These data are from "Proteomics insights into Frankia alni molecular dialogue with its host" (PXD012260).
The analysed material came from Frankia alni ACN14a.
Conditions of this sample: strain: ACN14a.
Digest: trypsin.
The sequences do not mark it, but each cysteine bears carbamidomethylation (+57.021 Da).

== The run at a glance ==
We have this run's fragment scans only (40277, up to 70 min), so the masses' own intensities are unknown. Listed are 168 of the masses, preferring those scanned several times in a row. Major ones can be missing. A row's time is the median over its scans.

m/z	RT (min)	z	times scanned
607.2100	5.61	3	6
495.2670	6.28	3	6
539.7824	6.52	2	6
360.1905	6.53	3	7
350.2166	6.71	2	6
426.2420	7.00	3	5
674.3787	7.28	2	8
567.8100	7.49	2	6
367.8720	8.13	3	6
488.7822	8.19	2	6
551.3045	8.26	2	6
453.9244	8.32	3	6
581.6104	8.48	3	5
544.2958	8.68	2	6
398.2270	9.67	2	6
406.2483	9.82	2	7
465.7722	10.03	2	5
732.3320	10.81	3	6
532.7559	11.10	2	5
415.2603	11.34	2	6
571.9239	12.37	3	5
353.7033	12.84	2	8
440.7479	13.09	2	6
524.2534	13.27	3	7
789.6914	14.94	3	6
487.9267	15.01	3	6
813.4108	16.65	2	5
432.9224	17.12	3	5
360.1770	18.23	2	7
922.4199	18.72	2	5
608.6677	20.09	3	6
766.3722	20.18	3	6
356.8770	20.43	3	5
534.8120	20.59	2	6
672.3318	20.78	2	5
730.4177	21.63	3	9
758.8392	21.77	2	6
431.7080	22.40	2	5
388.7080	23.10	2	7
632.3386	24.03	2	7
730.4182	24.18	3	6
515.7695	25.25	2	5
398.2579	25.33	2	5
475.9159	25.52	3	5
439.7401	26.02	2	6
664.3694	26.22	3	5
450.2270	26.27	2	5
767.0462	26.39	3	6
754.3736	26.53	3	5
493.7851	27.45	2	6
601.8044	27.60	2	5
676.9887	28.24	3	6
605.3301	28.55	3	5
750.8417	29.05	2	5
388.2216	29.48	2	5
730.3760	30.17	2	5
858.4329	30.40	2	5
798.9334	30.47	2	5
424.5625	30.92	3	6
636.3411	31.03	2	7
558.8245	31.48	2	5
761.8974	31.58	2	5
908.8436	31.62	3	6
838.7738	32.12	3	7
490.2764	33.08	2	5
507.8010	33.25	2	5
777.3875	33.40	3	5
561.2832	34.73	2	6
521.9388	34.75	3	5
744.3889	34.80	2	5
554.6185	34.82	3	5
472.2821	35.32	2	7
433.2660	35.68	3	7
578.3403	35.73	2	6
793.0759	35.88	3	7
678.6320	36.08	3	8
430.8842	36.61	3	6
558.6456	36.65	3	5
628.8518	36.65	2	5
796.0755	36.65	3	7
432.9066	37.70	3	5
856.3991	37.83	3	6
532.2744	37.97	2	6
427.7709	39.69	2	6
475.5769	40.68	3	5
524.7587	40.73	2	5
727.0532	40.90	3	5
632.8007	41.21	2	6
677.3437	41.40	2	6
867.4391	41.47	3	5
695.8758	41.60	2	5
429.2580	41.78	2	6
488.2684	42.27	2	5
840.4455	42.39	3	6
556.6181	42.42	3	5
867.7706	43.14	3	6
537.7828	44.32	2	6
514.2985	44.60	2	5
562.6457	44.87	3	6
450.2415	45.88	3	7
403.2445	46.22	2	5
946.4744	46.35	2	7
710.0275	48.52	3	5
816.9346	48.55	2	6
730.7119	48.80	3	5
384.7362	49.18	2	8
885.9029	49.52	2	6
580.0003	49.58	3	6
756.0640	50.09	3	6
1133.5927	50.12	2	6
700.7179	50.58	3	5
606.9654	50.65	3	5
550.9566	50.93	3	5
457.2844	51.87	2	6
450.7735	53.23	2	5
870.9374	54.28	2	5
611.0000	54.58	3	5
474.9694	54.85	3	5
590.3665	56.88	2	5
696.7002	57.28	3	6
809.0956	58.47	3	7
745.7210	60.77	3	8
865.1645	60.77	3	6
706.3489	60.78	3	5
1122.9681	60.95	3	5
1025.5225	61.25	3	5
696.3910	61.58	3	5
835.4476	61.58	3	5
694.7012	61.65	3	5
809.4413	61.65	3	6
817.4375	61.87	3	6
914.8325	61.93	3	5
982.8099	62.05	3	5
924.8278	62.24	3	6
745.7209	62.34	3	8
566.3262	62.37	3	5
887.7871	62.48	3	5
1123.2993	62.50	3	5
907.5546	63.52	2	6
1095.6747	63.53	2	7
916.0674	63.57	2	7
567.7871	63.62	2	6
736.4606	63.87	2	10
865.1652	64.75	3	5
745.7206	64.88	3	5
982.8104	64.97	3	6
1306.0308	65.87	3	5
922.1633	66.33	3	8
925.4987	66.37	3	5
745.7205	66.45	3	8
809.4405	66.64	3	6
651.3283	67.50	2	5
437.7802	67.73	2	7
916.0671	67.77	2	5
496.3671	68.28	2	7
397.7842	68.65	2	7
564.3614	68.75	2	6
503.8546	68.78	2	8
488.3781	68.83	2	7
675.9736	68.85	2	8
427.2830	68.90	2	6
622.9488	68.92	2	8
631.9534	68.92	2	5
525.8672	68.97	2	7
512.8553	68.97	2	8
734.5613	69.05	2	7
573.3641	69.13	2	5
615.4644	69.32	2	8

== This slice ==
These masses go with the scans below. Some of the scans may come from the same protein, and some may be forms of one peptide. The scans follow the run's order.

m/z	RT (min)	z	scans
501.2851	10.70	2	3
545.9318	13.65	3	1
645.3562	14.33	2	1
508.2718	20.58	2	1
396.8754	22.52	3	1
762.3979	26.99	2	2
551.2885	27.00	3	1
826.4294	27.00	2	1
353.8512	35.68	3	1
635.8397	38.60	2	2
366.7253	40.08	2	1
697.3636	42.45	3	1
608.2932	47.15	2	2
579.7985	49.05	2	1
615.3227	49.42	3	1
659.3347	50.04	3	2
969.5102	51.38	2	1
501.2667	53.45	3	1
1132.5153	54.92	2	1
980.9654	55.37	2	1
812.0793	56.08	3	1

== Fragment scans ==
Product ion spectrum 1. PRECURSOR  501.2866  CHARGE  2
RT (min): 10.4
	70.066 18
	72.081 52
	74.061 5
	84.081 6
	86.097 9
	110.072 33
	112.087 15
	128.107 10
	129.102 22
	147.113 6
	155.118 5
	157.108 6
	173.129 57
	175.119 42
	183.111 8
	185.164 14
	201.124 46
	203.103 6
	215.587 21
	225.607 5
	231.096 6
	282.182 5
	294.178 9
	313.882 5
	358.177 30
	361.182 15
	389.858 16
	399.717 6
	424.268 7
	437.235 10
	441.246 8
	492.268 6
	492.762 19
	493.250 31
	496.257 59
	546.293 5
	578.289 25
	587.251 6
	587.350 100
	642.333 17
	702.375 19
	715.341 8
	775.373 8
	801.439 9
Assigned peaks:
mz,ion
72.081,immonium V
74.061,immonium T
86.097,immonium L/I
112.087,immonium R-NH3
157.108,y1-H2O
173.129,a2
175.119,y1
183.111,b2-H2O
201.124,b2
282.182,b3-H2O
294.178,y5++
361.182,y3
587.350,y5
702.375,y6
801.439,y7
Candidates, best first:
1. VTVDLIEGR	0.98

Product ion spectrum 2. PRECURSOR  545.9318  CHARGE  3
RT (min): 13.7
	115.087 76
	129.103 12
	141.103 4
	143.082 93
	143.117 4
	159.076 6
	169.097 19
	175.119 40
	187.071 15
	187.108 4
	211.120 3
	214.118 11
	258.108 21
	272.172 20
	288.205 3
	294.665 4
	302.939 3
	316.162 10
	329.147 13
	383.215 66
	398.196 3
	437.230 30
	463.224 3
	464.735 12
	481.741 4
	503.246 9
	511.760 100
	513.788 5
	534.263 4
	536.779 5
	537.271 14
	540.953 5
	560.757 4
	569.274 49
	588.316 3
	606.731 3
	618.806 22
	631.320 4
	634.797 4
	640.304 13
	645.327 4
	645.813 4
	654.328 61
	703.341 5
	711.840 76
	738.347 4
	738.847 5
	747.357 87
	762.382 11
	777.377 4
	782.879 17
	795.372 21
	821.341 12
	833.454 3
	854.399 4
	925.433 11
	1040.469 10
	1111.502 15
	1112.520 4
Assigned peaks:
mz,ion
115.087,a2
143.082,b2
159.076,AD-CO internal
175.119,y1
187.071,AD internal
214.118,b3
258.108,AAD internal
329.147,b4
383.215,y3
398.196,y7++
503.246,y9-NH3++
511.760,y9++
534.263,b11++
560.757,y10-NH3++
569.274,y5
618.806,y11++
645.327,y12-H2O++
645.813,y12-NH3++
654.328,y12++
711.840,y13++
738.347,y14-H2O++
738.847,y14-NH3++
747.357,y14++
777.377,y7-H2O
782.879,y15++
795.372,y7
Candidates, best first:
1. AAADAVDARPEADHAR	0.99

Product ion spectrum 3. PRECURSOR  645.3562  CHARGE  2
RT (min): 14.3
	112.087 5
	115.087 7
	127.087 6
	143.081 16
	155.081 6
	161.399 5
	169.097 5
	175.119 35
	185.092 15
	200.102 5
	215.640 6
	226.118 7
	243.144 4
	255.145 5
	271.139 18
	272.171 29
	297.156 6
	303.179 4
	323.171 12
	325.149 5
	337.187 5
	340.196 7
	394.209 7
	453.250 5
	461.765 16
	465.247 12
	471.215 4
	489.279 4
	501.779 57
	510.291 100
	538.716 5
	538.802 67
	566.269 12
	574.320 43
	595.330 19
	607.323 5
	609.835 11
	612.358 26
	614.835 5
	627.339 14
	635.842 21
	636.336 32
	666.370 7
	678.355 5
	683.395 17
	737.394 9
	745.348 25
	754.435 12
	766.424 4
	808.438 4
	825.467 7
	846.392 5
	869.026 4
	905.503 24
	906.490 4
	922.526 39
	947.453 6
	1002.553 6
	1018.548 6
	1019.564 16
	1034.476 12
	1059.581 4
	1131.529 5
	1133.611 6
Assigned peaks:
mz,ion
112.087,immonium R-NH3
115.087,a2
127.087,GP-CO internal
143.081,b2
155.081,GP internal
169.097,PA internal
175.119,y1
185.092,PS internal
200.102,AAG internal
226.118,AGP internal
243.144,a4
255.145,y2-NH3
271.139,b4
272.171,y2
297.156,AAGP internal
323.171,AGPP internal
337.187,PPAA internal
453.250,y9-NH3++
461.765,y9++
465.247,b6
501.779,y10-NH3++
510.291,y10++
538.802,y11++
574.320,y12++
595.330,y5-NH3
607.323,b8
609.835,y13++
612.358,y5
666.370,y6-NH3
678.355,b9
683.395,y6
737.394,y7-NH3
754.435,y7
808.438,y8-NH3
825.467,y8
905.503,y9-NH3
922.526,y9
1002.553,y10-NH3
1018.548,b12
1019.564,y10
1059.581,y11-NH3
Candidates, best first:
1. AAAGPPAAAPSRPR	0.99

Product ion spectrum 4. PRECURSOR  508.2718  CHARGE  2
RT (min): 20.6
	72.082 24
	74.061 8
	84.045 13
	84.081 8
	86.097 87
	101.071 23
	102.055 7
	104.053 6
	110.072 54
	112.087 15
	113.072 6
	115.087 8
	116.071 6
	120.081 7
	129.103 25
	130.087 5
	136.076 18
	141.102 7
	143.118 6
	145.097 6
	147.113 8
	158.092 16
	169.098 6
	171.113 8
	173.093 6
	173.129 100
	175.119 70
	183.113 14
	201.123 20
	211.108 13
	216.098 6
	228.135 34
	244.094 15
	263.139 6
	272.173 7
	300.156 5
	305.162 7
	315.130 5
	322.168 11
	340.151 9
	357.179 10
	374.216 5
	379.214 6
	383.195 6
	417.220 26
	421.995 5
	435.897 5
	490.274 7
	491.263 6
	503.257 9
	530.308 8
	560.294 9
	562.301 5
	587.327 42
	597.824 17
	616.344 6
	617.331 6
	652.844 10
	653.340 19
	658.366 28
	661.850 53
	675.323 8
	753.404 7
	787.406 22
Assigned peaks:
mz,ion
84.045,immonium E-H2O
86.097,immonium L/I
102.055,immonium E
112.087,immonium R-NH3
158.092,y1-NH3
175.119,y1
211.108,b2-NH3
228.135,b2
315.130,NEA internal
340.151,b3-NH3
357.179,b3
417.220,y4
530.308,y5
587.327,y6
658.366,y7
787.406,y8
Candidates, best first:
1. LNEAGIANGR with an M+1 precursor	0.99

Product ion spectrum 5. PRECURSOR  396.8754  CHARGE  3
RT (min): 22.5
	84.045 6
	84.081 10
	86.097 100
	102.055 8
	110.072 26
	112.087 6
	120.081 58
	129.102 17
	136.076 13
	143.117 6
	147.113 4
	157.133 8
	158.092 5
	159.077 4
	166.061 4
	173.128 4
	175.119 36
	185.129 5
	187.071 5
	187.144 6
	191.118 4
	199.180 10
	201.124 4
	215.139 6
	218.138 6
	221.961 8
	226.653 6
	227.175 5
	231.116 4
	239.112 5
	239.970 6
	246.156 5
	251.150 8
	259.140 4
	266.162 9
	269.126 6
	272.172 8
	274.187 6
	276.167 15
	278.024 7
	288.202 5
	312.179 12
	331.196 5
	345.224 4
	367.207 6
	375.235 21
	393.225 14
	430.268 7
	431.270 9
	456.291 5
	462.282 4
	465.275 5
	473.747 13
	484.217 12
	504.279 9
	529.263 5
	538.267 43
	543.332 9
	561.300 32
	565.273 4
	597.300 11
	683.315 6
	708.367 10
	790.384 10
Assigned peaks:
mz,ion
84.045,immonium E-H2O
86.097,immonium L/I
102.055,immonium E
112.087,immonium R-NH3
120.081,immonium F
158.092,y1-NH3
175.119,y1
191.118,b3-H2O++
215.139,a2
246.156,y2
393.225,y3
473.747,y9++
529.263,y10-H2O++
538.267,y10++
565.273,y5
790.384,y8
Candidates, best first:
1. IERPGAGDFAR	0.99
Another precursor seems to contribute: KHTIFGEVTR (3+), giving b2 266.162, y2 276.167, b3 367.207, y3 375.235, y4 504.279, y5 561.300, y6 708.367

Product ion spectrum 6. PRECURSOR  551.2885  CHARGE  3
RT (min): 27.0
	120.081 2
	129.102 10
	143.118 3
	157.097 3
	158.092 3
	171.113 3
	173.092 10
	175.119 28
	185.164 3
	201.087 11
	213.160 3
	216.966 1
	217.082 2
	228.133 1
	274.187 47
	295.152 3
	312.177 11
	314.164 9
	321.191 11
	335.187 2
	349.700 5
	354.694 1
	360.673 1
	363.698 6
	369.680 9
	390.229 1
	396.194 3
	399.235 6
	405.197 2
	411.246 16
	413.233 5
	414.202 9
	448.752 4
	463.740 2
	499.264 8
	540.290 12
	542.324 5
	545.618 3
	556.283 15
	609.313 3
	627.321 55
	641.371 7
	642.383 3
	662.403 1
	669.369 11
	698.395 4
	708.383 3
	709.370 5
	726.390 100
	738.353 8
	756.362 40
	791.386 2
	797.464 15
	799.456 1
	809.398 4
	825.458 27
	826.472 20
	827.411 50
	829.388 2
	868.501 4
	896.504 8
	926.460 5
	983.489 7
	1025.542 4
Assigned peaks:
mz,ion
129.102,GV-CO internal
143.118,GL-CO internal
157.097,GV internal
158.092,y1-NH3
171.113,GL internal
173.092,AE-CO internal
175.119,y1
201.087,AE internal
217.082,ES internal
228.133,GLG internal
295.152,y2-NH3
312.177,y2
314.164,y5++
335.187,b6++
354.694,b7-H2O++
363.698,b7++
369.680,y6-H2O++
405.197,y7-H2O++
411.246,y3
413.233,b8++
414.202,y7++
448.752,b9++
463.740,y8++
499.264,b4
540.290,y4
545.618,prec-NH3+++
556.283,b5
609.313,y5-H2O
627.321,y5
641.371,a6
669.369,b6
698.395,a7
708.383,b7-H2O
709.370,b7-NH3
726.390,b7
738.353,y6-H2O
756.362,y6
797.464,a8
809.398,y7-H2O
825.458,b8
868.501,a9
896.504,b9
926.460,y8
983.489,y9
1025.542,b10
Candidates, best first:
1. QRVDGLGVAESEVHR	0.99

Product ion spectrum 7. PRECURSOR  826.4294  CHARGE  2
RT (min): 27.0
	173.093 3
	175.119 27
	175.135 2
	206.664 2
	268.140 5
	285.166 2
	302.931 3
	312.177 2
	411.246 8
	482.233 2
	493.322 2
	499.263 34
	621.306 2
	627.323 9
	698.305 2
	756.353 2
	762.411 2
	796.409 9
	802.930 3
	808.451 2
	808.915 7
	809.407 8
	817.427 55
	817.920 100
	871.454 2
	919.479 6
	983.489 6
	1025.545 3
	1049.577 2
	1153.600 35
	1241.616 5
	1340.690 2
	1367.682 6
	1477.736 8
Same neutral mass as scan 6, at another charge and at about the same time. The peaks in common include scan 6's b4, b10, y1, y2, y3, y5, y6 and y9.
Assigned peaks:
mz,ion
175.119,y1
268.140,b2-NH3
285.166,b2
312.177,y2
411.246,y3
482.233,b4-NH3
499.263,b4
621.306,b12++
627.323,y5
756.353,y6
762.411,y14++
817.427,prec-H2O++
817.920,prec-NH3++
983.489,y9
1025.545,b10
1153.600,y11
1241.616,b12
1340.690,b13
1367.682,y13
1477.736,b14
Candidates, best first:
1. QRVDGLGVAESEVHR	0.99

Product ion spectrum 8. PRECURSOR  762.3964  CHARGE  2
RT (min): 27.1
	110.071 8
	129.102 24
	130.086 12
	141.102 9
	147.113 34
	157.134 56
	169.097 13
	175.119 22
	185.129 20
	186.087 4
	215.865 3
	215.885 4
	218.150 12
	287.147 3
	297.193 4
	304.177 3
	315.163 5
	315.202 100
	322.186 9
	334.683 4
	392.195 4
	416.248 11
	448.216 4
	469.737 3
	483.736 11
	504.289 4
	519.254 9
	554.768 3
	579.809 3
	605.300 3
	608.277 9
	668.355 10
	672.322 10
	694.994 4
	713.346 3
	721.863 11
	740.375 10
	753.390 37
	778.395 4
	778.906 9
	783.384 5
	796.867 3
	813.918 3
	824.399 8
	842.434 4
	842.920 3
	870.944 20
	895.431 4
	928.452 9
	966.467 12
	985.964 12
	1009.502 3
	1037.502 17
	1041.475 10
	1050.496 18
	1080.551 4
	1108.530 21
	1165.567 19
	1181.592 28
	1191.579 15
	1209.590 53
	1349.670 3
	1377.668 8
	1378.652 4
Assigned peaks:
mz,ion
129.102,y1-H2O
130.086,y1-NH3
141.102,PA-CO internal
147.113,y1
169.097,PA internal
218.150,y2
287.147,b2-NH3
297.193,y3-H2O
304.177,b2
315.202,y3
416.248,y4
448.216,b7++
483.736,b8++
519.254,b9++
554.768,b10++
605.300,b11++
753.390,prec-H2O++
824.399,b6
895.431,b7
966.467,b8
1009.502,a9
1037.502,b9
1080.551,a10
1108.530,b10
1181.592,a11
1191.579,b11-H2O
1209.590,b11
1377.668,b13
Candidates, best first:
1. FREVYEAAAATPAK	0.99

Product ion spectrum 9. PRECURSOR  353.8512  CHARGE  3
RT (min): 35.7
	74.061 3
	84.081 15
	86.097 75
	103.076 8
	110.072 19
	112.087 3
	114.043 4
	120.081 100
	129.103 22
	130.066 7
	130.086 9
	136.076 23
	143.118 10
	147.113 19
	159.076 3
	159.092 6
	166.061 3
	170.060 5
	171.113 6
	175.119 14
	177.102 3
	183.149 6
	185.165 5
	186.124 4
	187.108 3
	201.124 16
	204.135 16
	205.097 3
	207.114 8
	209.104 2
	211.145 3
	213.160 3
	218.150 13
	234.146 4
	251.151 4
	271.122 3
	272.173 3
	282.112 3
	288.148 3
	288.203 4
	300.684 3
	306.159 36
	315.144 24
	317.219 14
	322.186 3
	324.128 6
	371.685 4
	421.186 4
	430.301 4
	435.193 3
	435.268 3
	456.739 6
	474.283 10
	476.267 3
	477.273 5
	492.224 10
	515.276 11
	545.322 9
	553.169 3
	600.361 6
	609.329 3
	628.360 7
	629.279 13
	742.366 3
Assigned peaks:
mz,ion
86.097,immonium L/I
110.072,immonium H
112.087,immonium R-NH3
120.081,immonium F
143.118,GL-CO internal
171.113,GL internal
175.119,y1
177.102,a2
205.097,b2
209.104,HA internal
251.151,IH internal
288.148,y2-H2O
306.159,y2
315.144,y5++
322.186,IHA internal
324.128,HAD internal
371.685,y6++
421.186,y3
435.268,LIHA internal
456.739,y8++
492.224,y4
629.279,y5
742.366,y6
Candidates, best first:
1. FGLIHADMR	0.99

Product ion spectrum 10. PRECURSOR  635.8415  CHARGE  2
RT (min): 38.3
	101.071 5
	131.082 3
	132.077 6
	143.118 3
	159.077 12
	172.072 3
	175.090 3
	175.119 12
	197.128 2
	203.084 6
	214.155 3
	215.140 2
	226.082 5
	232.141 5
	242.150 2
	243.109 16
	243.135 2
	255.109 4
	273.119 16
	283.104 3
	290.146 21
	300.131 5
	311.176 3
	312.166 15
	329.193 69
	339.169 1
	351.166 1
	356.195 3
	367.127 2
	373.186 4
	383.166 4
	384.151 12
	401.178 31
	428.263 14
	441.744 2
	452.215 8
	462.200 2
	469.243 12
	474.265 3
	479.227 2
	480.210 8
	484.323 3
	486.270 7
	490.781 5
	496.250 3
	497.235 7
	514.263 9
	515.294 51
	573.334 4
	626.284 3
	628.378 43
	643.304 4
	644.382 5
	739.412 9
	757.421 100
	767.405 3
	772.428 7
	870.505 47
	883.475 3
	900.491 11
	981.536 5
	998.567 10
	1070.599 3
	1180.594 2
Assigned peaks:
mz,ion
101.071,immonium Q
131.082,a2
159.077,b2
172.072,GN internal
175.119,y1
197.128,VP internal
214.155,QI-CO internal
215.140,IE-CO internal
232.141,y2
242.150,QI internal
243.109,NQ internal
243.135,IE internal
255.109,b3-H2O
273.119,b3
300.131,GNQ internal
312.166,y3-NH3
329.193,y3
356.195,NQI internal
373.186,a4
383.166,b4-H2O
384.151,b4-NH3
401.178,b4
428.263,y4
486.270,a5
490.781,y9-H2O++
496.250,b5-H2O
497.235,b5-NH3
514.263,b5
515.294,y5
626.284,b6-NH3
628.378,y6
643.304,b6
739.412,y7-H2O
757.421,y7
870.505,y8
981.536,y9-NH3
998.567,y9
Candidates, best first:
1. TGNQIEISVPGR	0.99
Another precursor seems to contribute: MAAVQQAVELGR (2+), giving b2 203.084, y4 474.265, y5 573.334, y7 772.428, y8 900.491, y10 1070.599

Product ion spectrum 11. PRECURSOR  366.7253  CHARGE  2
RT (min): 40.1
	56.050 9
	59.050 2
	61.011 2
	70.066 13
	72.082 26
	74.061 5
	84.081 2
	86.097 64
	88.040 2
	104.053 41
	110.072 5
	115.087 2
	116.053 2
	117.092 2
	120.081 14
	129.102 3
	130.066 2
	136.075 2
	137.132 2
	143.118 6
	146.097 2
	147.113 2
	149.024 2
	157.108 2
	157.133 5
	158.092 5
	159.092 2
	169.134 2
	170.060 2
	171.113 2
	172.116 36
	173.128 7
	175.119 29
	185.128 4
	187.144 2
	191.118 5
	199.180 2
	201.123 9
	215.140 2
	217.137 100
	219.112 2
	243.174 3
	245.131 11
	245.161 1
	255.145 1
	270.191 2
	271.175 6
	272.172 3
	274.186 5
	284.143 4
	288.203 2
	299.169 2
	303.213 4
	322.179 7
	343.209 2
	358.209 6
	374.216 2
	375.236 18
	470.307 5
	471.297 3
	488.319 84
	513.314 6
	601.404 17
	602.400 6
Assigned peaks: no ion series assigned
Candidates, best first: no confident match

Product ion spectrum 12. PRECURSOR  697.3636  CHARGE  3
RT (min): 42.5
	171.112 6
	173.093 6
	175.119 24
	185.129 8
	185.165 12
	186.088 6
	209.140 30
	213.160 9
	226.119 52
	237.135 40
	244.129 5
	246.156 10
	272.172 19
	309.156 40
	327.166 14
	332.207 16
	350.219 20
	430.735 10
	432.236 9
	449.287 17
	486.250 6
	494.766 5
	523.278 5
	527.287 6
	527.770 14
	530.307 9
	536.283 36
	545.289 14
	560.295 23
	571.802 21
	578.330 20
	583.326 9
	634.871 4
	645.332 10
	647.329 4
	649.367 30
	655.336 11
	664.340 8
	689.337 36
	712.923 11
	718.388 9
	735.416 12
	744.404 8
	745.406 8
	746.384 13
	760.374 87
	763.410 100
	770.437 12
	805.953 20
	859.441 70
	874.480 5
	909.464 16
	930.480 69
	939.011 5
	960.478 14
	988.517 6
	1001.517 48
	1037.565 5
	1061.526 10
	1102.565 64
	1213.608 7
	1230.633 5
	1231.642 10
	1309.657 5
Assigned peaks:
mz,ion
171.112,AV internal
173.093,TA internal
175.119,y1
185.165,VI-CO internal
186.088,AN internal
209.140,a2
213.160,VI internal
226.119,PQ internal
237.135,b2
244.129,TAA internal
246.156,y2
309.156,PQT-H2O internal
327.166,PQT internal
332.207,b3-H2O
350.219,b3
430.735,b8++
432.236,y3
449.287,b4
486.250,b9-NH3++
494.766,b9++
536.283,b10-H2O++
545.289,b10++
560.295,y4
571.802,b11-H2O++
578.330,b5
649.367,b6
655.336,y12-H2O++
664.340,y12++
689.337,y5
735.416,a7
745.406,b7-H2O
746.384,b7-NH3
760.374,y6
763.410,b7
859.441,y7
930.480,y8
988.517,b9
1001.517,y9
1102.565,y10
1230.633,y11
1231.642,b12
1309.657,y12-H2O
Candidates, best first:
1. HVIVEANPQTAAVAEQWAR	0.99

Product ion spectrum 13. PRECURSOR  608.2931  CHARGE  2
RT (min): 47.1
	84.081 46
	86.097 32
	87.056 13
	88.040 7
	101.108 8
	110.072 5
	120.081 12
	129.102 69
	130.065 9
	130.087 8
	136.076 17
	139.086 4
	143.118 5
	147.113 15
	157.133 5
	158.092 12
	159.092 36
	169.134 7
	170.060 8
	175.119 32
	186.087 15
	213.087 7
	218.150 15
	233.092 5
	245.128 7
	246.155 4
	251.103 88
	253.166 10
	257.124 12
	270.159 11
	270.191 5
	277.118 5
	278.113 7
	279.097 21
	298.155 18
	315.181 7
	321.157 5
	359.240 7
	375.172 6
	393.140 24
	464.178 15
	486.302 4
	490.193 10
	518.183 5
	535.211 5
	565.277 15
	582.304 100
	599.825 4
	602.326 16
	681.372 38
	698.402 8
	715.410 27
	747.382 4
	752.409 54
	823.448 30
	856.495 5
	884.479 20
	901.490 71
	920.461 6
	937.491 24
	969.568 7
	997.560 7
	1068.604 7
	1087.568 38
Assigned peaks:
mz,ion
87.056,immonium N
88.040,a1
120.081,immonium F
136.076,immonium Y
158.092,y1-NH3
175.119,y1
186.087,NA internal
245.128,PF internal
251.103,a2
257.124,NAA internal
278.113,YN internal
279.097,b2
321.157,y2-NH3
393.140,b3
464.178,b4
535.211,b5
565.277,y4-NH3
582.304,y4
681.372,y5
752.409,y6
823.448,y7
920.461,y8-NH3
937.491,y8
Candidates, best first:
1. DYNAAVPFYR	0.99
Another precursor seems to contribute: LRPLMSWIAK (2+), giving y1 147.113, y2 218.150, b2 270.191, b6 698.402, b7 884.479, b8 997.560, b9 1068.604

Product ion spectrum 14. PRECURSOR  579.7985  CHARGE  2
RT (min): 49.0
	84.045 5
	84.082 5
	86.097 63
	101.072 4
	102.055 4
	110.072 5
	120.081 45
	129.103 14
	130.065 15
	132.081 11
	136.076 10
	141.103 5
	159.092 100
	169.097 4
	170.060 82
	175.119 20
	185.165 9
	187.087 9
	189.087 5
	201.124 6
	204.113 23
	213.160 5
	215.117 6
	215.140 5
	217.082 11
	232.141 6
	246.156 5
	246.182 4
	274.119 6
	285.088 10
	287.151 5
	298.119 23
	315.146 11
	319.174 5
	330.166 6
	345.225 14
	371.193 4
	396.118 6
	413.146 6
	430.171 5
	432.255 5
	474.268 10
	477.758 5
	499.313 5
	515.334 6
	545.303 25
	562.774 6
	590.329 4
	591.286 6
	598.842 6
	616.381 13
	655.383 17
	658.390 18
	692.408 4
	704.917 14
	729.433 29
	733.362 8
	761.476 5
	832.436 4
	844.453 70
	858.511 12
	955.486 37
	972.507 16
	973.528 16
Assigned peaks:
mz,ion
84.045,immonium E-H2O
86.097,immonium L/I
101.072,immonium Q
102.055,immonium E
159.092,immonium W
175.119,y1
215.117,y2-NH3
232.141,y2
287.151,a2
298.119,b2-NH3
315.146,b2
345.225,y3
371.193,DALA internal
413.146,b3-NH3
430.171,b3
474.268,y4
477.758,y9-H2O++
545.303,y5
658.390,y6
729.433,y7
844.453,y8
955.486,y9-NH3
972.507,y9
Candidates, best first:
1. WQDALAELGR	0.99

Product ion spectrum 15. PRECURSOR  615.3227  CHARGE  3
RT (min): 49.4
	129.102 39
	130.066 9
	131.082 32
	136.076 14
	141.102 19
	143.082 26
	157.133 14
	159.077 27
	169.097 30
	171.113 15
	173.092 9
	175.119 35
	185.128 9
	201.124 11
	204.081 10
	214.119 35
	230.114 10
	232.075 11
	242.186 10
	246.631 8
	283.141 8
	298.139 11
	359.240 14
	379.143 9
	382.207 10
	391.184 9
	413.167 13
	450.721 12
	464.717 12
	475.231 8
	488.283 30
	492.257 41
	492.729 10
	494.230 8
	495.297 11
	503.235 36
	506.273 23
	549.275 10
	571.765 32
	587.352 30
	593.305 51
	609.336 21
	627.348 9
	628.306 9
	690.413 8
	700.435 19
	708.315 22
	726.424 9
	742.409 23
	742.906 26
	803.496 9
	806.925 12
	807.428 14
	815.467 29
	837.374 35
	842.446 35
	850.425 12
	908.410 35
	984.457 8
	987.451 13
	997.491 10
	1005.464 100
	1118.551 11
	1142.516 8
Assigned peaks:
mz,ion
136.076,immonium Y
141.102,PA-CO internal
143.082,b2
157.133,AL-CO internal
169.097,PA internal
171.113,LG internal
175.119,y1
185.128,AL internal
214.119,b3
246.631,y4++
298.139,PAE internal
413.167,PAED internal
475.231,y4-NH3
492.257,y4
494.230,y9-H2O++
503.235,y9++
593.305,y5
609.336,b8-H2O
627.348,b8
806.925,y16-H2O++
807.428,y16-H2O++ M+1
837.374,y7
842.446,y17-H2O++
908.410,y8
987.451,y9-H2O
1005.464,y9
1118.551,y10
Candidates, best first:
1. AAALGGSVVLPAEDTPYGR	0.99

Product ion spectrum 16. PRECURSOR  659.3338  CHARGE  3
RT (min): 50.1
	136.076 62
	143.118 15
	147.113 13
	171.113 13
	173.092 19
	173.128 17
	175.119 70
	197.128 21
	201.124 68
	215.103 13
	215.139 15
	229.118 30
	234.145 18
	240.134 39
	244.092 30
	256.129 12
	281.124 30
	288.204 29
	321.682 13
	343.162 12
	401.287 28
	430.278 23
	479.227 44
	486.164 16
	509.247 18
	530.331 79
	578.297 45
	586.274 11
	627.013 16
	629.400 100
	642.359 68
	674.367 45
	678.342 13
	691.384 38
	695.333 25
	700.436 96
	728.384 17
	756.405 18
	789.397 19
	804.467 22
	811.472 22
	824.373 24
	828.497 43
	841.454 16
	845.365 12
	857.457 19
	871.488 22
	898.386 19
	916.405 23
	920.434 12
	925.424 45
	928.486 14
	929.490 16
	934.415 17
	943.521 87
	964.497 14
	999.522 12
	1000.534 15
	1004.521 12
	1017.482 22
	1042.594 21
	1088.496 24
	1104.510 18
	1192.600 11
Assigned peaks:
mz,ion
173.092,b2
175.119,y1
256.129,b3-H2O
288.204,y2
343.162,VDQ internal
401.287,y3
530.331,y4
629.400,y5
678.342,y13-NH3++
700.436,y6
811.472,y7-NH3
828.497,y7
845.365,b10-H2O
916.405,b11-H2O
934.415,b11
943.521,y8
1042.594,y9
Candidates, best first:
1. ATTGSSVDSGAVDQAVEIIR	0.99
Another precursor seems to contribute: EGGMEIEEVAATNPDALAR (3+), giving b3 244.092, y4 430.278, y6 642.359, y7 756.405, y9 928.486, y10 999.522

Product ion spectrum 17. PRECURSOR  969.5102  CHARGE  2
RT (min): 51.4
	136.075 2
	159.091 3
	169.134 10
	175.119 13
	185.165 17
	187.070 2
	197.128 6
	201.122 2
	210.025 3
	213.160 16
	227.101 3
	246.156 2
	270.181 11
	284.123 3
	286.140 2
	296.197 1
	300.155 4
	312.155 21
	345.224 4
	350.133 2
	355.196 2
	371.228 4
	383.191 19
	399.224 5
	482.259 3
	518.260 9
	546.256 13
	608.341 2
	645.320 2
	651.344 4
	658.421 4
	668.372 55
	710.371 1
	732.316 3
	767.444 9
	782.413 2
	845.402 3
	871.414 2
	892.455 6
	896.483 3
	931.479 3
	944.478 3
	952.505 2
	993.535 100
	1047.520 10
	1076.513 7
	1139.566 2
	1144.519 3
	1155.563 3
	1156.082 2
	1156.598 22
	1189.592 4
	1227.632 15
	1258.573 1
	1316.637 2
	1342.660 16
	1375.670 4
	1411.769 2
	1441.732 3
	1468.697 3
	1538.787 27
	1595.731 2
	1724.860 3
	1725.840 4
Assigned peaks: no ion series assigned
Candidates, best first: no peptide assigned
Some peaks fit a peptide that may have been co-isolated: VLGEPVDAYPEVPPEVAR (2+), giving y1 175.119, b2 213.160, y2 246.156, b3 270.181, y3 345.224, b4 399.224, y6 668.372, b7 710.371, y7 767.444, y8 896.483, b9 944.478, y9 993.535, y10 1156.598, y11 1227.632, y12 1342.660, y13 1441.732, y14 1538.787, y16 1724.860

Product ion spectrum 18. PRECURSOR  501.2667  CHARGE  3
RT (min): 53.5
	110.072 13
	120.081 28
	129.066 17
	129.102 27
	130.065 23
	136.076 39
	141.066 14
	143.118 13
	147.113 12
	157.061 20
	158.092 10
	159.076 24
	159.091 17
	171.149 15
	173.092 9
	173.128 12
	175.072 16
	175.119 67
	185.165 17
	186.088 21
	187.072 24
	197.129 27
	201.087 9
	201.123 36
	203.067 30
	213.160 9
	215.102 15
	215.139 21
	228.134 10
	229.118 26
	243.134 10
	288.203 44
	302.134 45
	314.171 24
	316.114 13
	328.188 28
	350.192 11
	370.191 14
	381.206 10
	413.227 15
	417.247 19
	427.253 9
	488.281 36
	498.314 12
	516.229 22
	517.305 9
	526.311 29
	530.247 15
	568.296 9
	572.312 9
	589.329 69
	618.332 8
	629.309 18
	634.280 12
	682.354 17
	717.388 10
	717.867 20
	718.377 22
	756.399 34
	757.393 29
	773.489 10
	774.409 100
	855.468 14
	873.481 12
Assigned peaks:
mz,ion
158.092,y1-NH3
173.092,TA internal
175.072,a2
175.119,y1
185.165,LV-CO internal
186.088,GQ internal
201.087,AE internal
201.123,DL-CO internal
203.067,b2
213.160,LV internal
215.102,DV internal
215.139,EL-CO internal
229.118,DL internal
243.134,EL internal
288.203,y2
302.134,b3
314.171,DVV internal
328.188,VDL internal
350.192,y6-H2O++
417.247,y3
427.253,VVDL internal
488.281,y4
516.229,b5
589.329,y5
629.309,b6
717.388,y6
756.399,y7-H2O
774.409,y7
855.468,y8-H2O
873.481,y8
Candidates, best first:
1. SDVVDLVGQTAELR	0.99

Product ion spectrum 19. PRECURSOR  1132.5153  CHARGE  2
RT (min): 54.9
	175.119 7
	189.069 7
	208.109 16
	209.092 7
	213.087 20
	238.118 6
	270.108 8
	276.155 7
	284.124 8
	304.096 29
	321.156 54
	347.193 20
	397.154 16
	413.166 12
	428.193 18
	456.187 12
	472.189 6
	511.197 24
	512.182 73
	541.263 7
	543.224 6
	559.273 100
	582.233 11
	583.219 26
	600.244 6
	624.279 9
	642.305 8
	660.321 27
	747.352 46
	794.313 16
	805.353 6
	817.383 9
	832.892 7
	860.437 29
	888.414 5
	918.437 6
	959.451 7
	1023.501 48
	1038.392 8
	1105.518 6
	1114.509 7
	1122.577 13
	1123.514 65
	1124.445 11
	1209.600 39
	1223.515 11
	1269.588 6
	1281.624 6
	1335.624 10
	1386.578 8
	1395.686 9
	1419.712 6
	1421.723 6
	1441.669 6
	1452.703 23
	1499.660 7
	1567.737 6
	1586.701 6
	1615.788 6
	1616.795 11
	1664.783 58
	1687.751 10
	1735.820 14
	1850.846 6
Assigned peaks:
mz,ion
189.069,GM internal
208.109,b2-H2O
209.092,b2-NH3
213.087,PD internal
270.108,PDG internal
276.155,y2
284.124,DAP internal
304.096,GMD internal
347.193,y3
397.154,b4-NH3
413.166,PDAE internal
456.187,PDGW internal
472.189,PGMDA internal
511.197,b5-H2O
512.182,b5-NH3
541.263,y5-H2O
543.224,PDGWS internal
559.273,y5
582.233,b6-H2O
583.219,b6-NH3
600.244,b6
642.305,y6-H2O
660.321,y6
747.352,y7
794.313,b8-H2O
832.892,y15++
860.437,y8
1023.501,y9
1038.392,b10-NH3
1122.577,y10
1123.514,prec-H2O++
1124.445,b11-H2O
1209.600,y11
1223.515,b12-H2O
1386.578,b13-H2O
1395.686,y12
1452.703,y13
1499.660,b14-H2O
1567.737,y14
1586.701,b15-H2O
1664.783,y15
1687.751,b16-H2O
1735.820,y16
1850.846,y17
Candidates, best first:
1. QPGMDAPDGWSVYLSTPDAEK	0.99

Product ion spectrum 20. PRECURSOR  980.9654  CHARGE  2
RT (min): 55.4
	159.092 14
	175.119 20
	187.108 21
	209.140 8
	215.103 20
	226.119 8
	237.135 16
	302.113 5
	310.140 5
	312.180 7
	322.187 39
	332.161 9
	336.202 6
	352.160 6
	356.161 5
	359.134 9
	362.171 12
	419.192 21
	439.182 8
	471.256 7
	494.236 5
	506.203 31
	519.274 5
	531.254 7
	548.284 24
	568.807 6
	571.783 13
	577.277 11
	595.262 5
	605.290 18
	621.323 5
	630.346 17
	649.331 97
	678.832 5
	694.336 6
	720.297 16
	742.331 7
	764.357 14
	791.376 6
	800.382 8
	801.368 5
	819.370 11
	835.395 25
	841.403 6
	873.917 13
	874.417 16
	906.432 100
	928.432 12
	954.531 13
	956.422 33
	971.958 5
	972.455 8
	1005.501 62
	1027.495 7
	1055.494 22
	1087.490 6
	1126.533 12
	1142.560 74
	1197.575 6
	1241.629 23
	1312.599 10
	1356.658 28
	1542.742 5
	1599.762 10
Assigned peaks:
mz,ion
159.092,immonium W
175.119,y1
187.108,a2
209.140,VH-CO internal
215.103,b2
237.135,VH internal
302.113,WD internal
322.187,y2
336.202,VHV internal
352.160,DVH internal
359.134,GWD internal
362.171,b3
419.192,b4
506.203,FGWD internal
531.254,y4-NH3
548.284,y4
571.783,y10++
621.323,y11++
649.331,y5
678.832,y12++
720.297,b6
764.357,y6
791.376,y14-H2O++
800.382,y14++
819.370,b7
835.395,y7
873.917,y15++
874.417,y15++ M+1
906.432,y8
928.432,a8
956.422,b8
971.958,prec-H2O++
972.455,prec-NH3++
1005.501,y9
1027.495,a9
1055.494,b9
1126.533,b10
1142.560,y10
1197.575,b11
1241.629,y11
1312.599,b12
1356.658,y12
1542.742,y13
1599.762,y14
Candidates, best first:
1. DVFGWDVHVAADTPEFR	0.99

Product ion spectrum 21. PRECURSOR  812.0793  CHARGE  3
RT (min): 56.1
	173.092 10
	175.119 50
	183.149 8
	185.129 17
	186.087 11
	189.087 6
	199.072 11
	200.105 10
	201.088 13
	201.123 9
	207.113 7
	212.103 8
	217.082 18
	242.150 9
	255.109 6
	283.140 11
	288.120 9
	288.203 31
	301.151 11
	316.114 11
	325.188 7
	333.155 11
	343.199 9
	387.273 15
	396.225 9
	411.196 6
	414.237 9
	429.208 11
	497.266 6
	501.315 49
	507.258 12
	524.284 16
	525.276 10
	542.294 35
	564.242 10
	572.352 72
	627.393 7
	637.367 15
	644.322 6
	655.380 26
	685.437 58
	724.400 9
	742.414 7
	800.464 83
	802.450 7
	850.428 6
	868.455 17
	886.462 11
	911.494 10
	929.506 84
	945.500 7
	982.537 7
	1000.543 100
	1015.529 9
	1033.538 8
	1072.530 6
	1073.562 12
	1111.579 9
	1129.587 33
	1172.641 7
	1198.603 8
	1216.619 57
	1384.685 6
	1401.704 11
Assigned peaks:
mz,ion
173.092,TA internal
175.119,y1
185.129,b2
186.087,GQ internal
189.087,SE-CO internal
199.072,SE-H2O internal
200.105,AQ internal
201.088,EA internal
201.123,IS internal
217.082,SE internal
242.150,b3
283.140,TAQ-H2O internal
288.120,SEA internal
288.203,y2
301.151,TAQ internal
316.114,AED internal
325.188,b4-H2O
333.155,FGQ internal
343.199,b4
387.273,y3
396.225,b5-H2O
414.237,b5
501.315,y4
524.284,b6-H2O
542.294,b6
572.352,y5
637.367,b7-H2O
655.380,b7
685.437,y6
724.400,b8-H2O
742.414,b8
800.464,y7
868.455,b10-H2O
886.462,b10
911.494,y8-H2O
929.506,y8
982.537,y9-H2O
1000.543,y9
1015.529,b11-H2O
1033.538,b11
1111.579,y10-H2O
1129.587,y10
1198.603,y11-H2O
1216.619,y11
1384.685,y13-NH3
1401.704,y13
Candidates, best first:
1. IAGTAQISGSFGQSEAEDLANVLR	0.99

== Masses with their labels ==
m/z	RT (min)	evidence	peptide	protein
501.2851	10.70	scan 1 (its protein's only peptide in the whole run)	VTVDLIEGR	clpB (rests on one peptide)
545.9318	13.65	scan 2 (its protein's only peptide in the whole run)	AAADAVDARPEADHAR	Acyl-CoA dehydrogenase (Q0RTW6) (rests on one peptide)
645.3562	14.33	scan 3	AAAGPPAAAPSRPR	secD
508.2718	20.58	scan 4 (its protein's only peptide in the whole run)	LNEAGIANGR with an M+1 precursor	Alpha-methylacyl-CoA racemase (Q0RKA2) (rests on one peptide)
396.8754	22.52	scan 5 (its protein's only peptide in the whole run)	IERPGAGDFAR	Alpha-methylacyl-CoA racemase (Q0RKA2) (rests on one peptide)
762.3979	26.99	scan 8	FREVYEAAAATPAK	secD
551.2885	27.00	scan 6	QRVDGLGVAESEVHR	secD
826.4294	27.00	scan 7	QRVDGLGVAESEVHR	secD
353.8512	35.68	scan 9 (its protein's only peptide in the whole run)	FGLIHADMR	Aminoglycoside phosphotransferase domain-containing protein (Q0REB8) (rests on one peptide)
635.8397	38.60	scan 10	TGNQIEISVPGR	secD
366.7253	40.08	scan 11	unknown	-
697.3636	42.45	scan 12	HVIVEANPQTAAVAEQWAR	Guanidinoacetate N-methyltransferase (Q0RG07)
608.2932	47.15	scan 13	DYNAAVPFYR	Hydroxylase (Q0RTN9)
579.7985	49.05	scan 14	WQDALAELGR	Guanidinoacetate N-methyltransferase (Q0RG07)
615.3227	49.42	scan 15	AAALGGSVVLPAEDTPYGR	Hydroxylase (Q0RTN9)
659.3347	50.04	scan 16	ATTGSSVDSGAVDQAVEIIR	secD
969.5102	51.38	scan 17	unknown	-
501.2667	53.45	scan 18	SDVVDLVGQTAELR	secD
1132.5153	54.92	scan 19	QPGMDAPDGWSVYLSTPDAEK	Hydroxylase (Q0RTN9)
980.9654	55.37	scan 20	DVFGWDVHVAADTPEFR	Hydroxylase (Q0RTN9)
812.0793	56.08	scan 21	IAGTAQISGSFGQSEAEDLANVLR	secD

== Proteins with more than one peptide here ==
- Scans 3, 6, 7, 8, 10, 16, 18 and 21: 7 peptides of Protein translocase subunit SecD (secD, Q0RNU3). These scans cover residues 58-104, 107-134, 402-425 and 630-643 of its 657 residues.
- Scans 4 and 5: 2 peptides of Alpha-methylacyl-CoA racemase (FRAAL3412, Q0RKA2). These scans cover residues 66-76 and 336-345 of its 423 residues.
- Scans 12 and 14: 2 peptides of Guanidinoacetate N-methyltransferase (FRAAL4941, Q0RG07). These scans cover residues 121-139 and 153-162 of its 264 residues.
- Scans 13, 15, 19 and 20: 4 peptides of Hydroxylase (FRAAL0383, Q0RTN9). These scans cover residues 64-84, 149-175 and 220-238 of its 263 residues.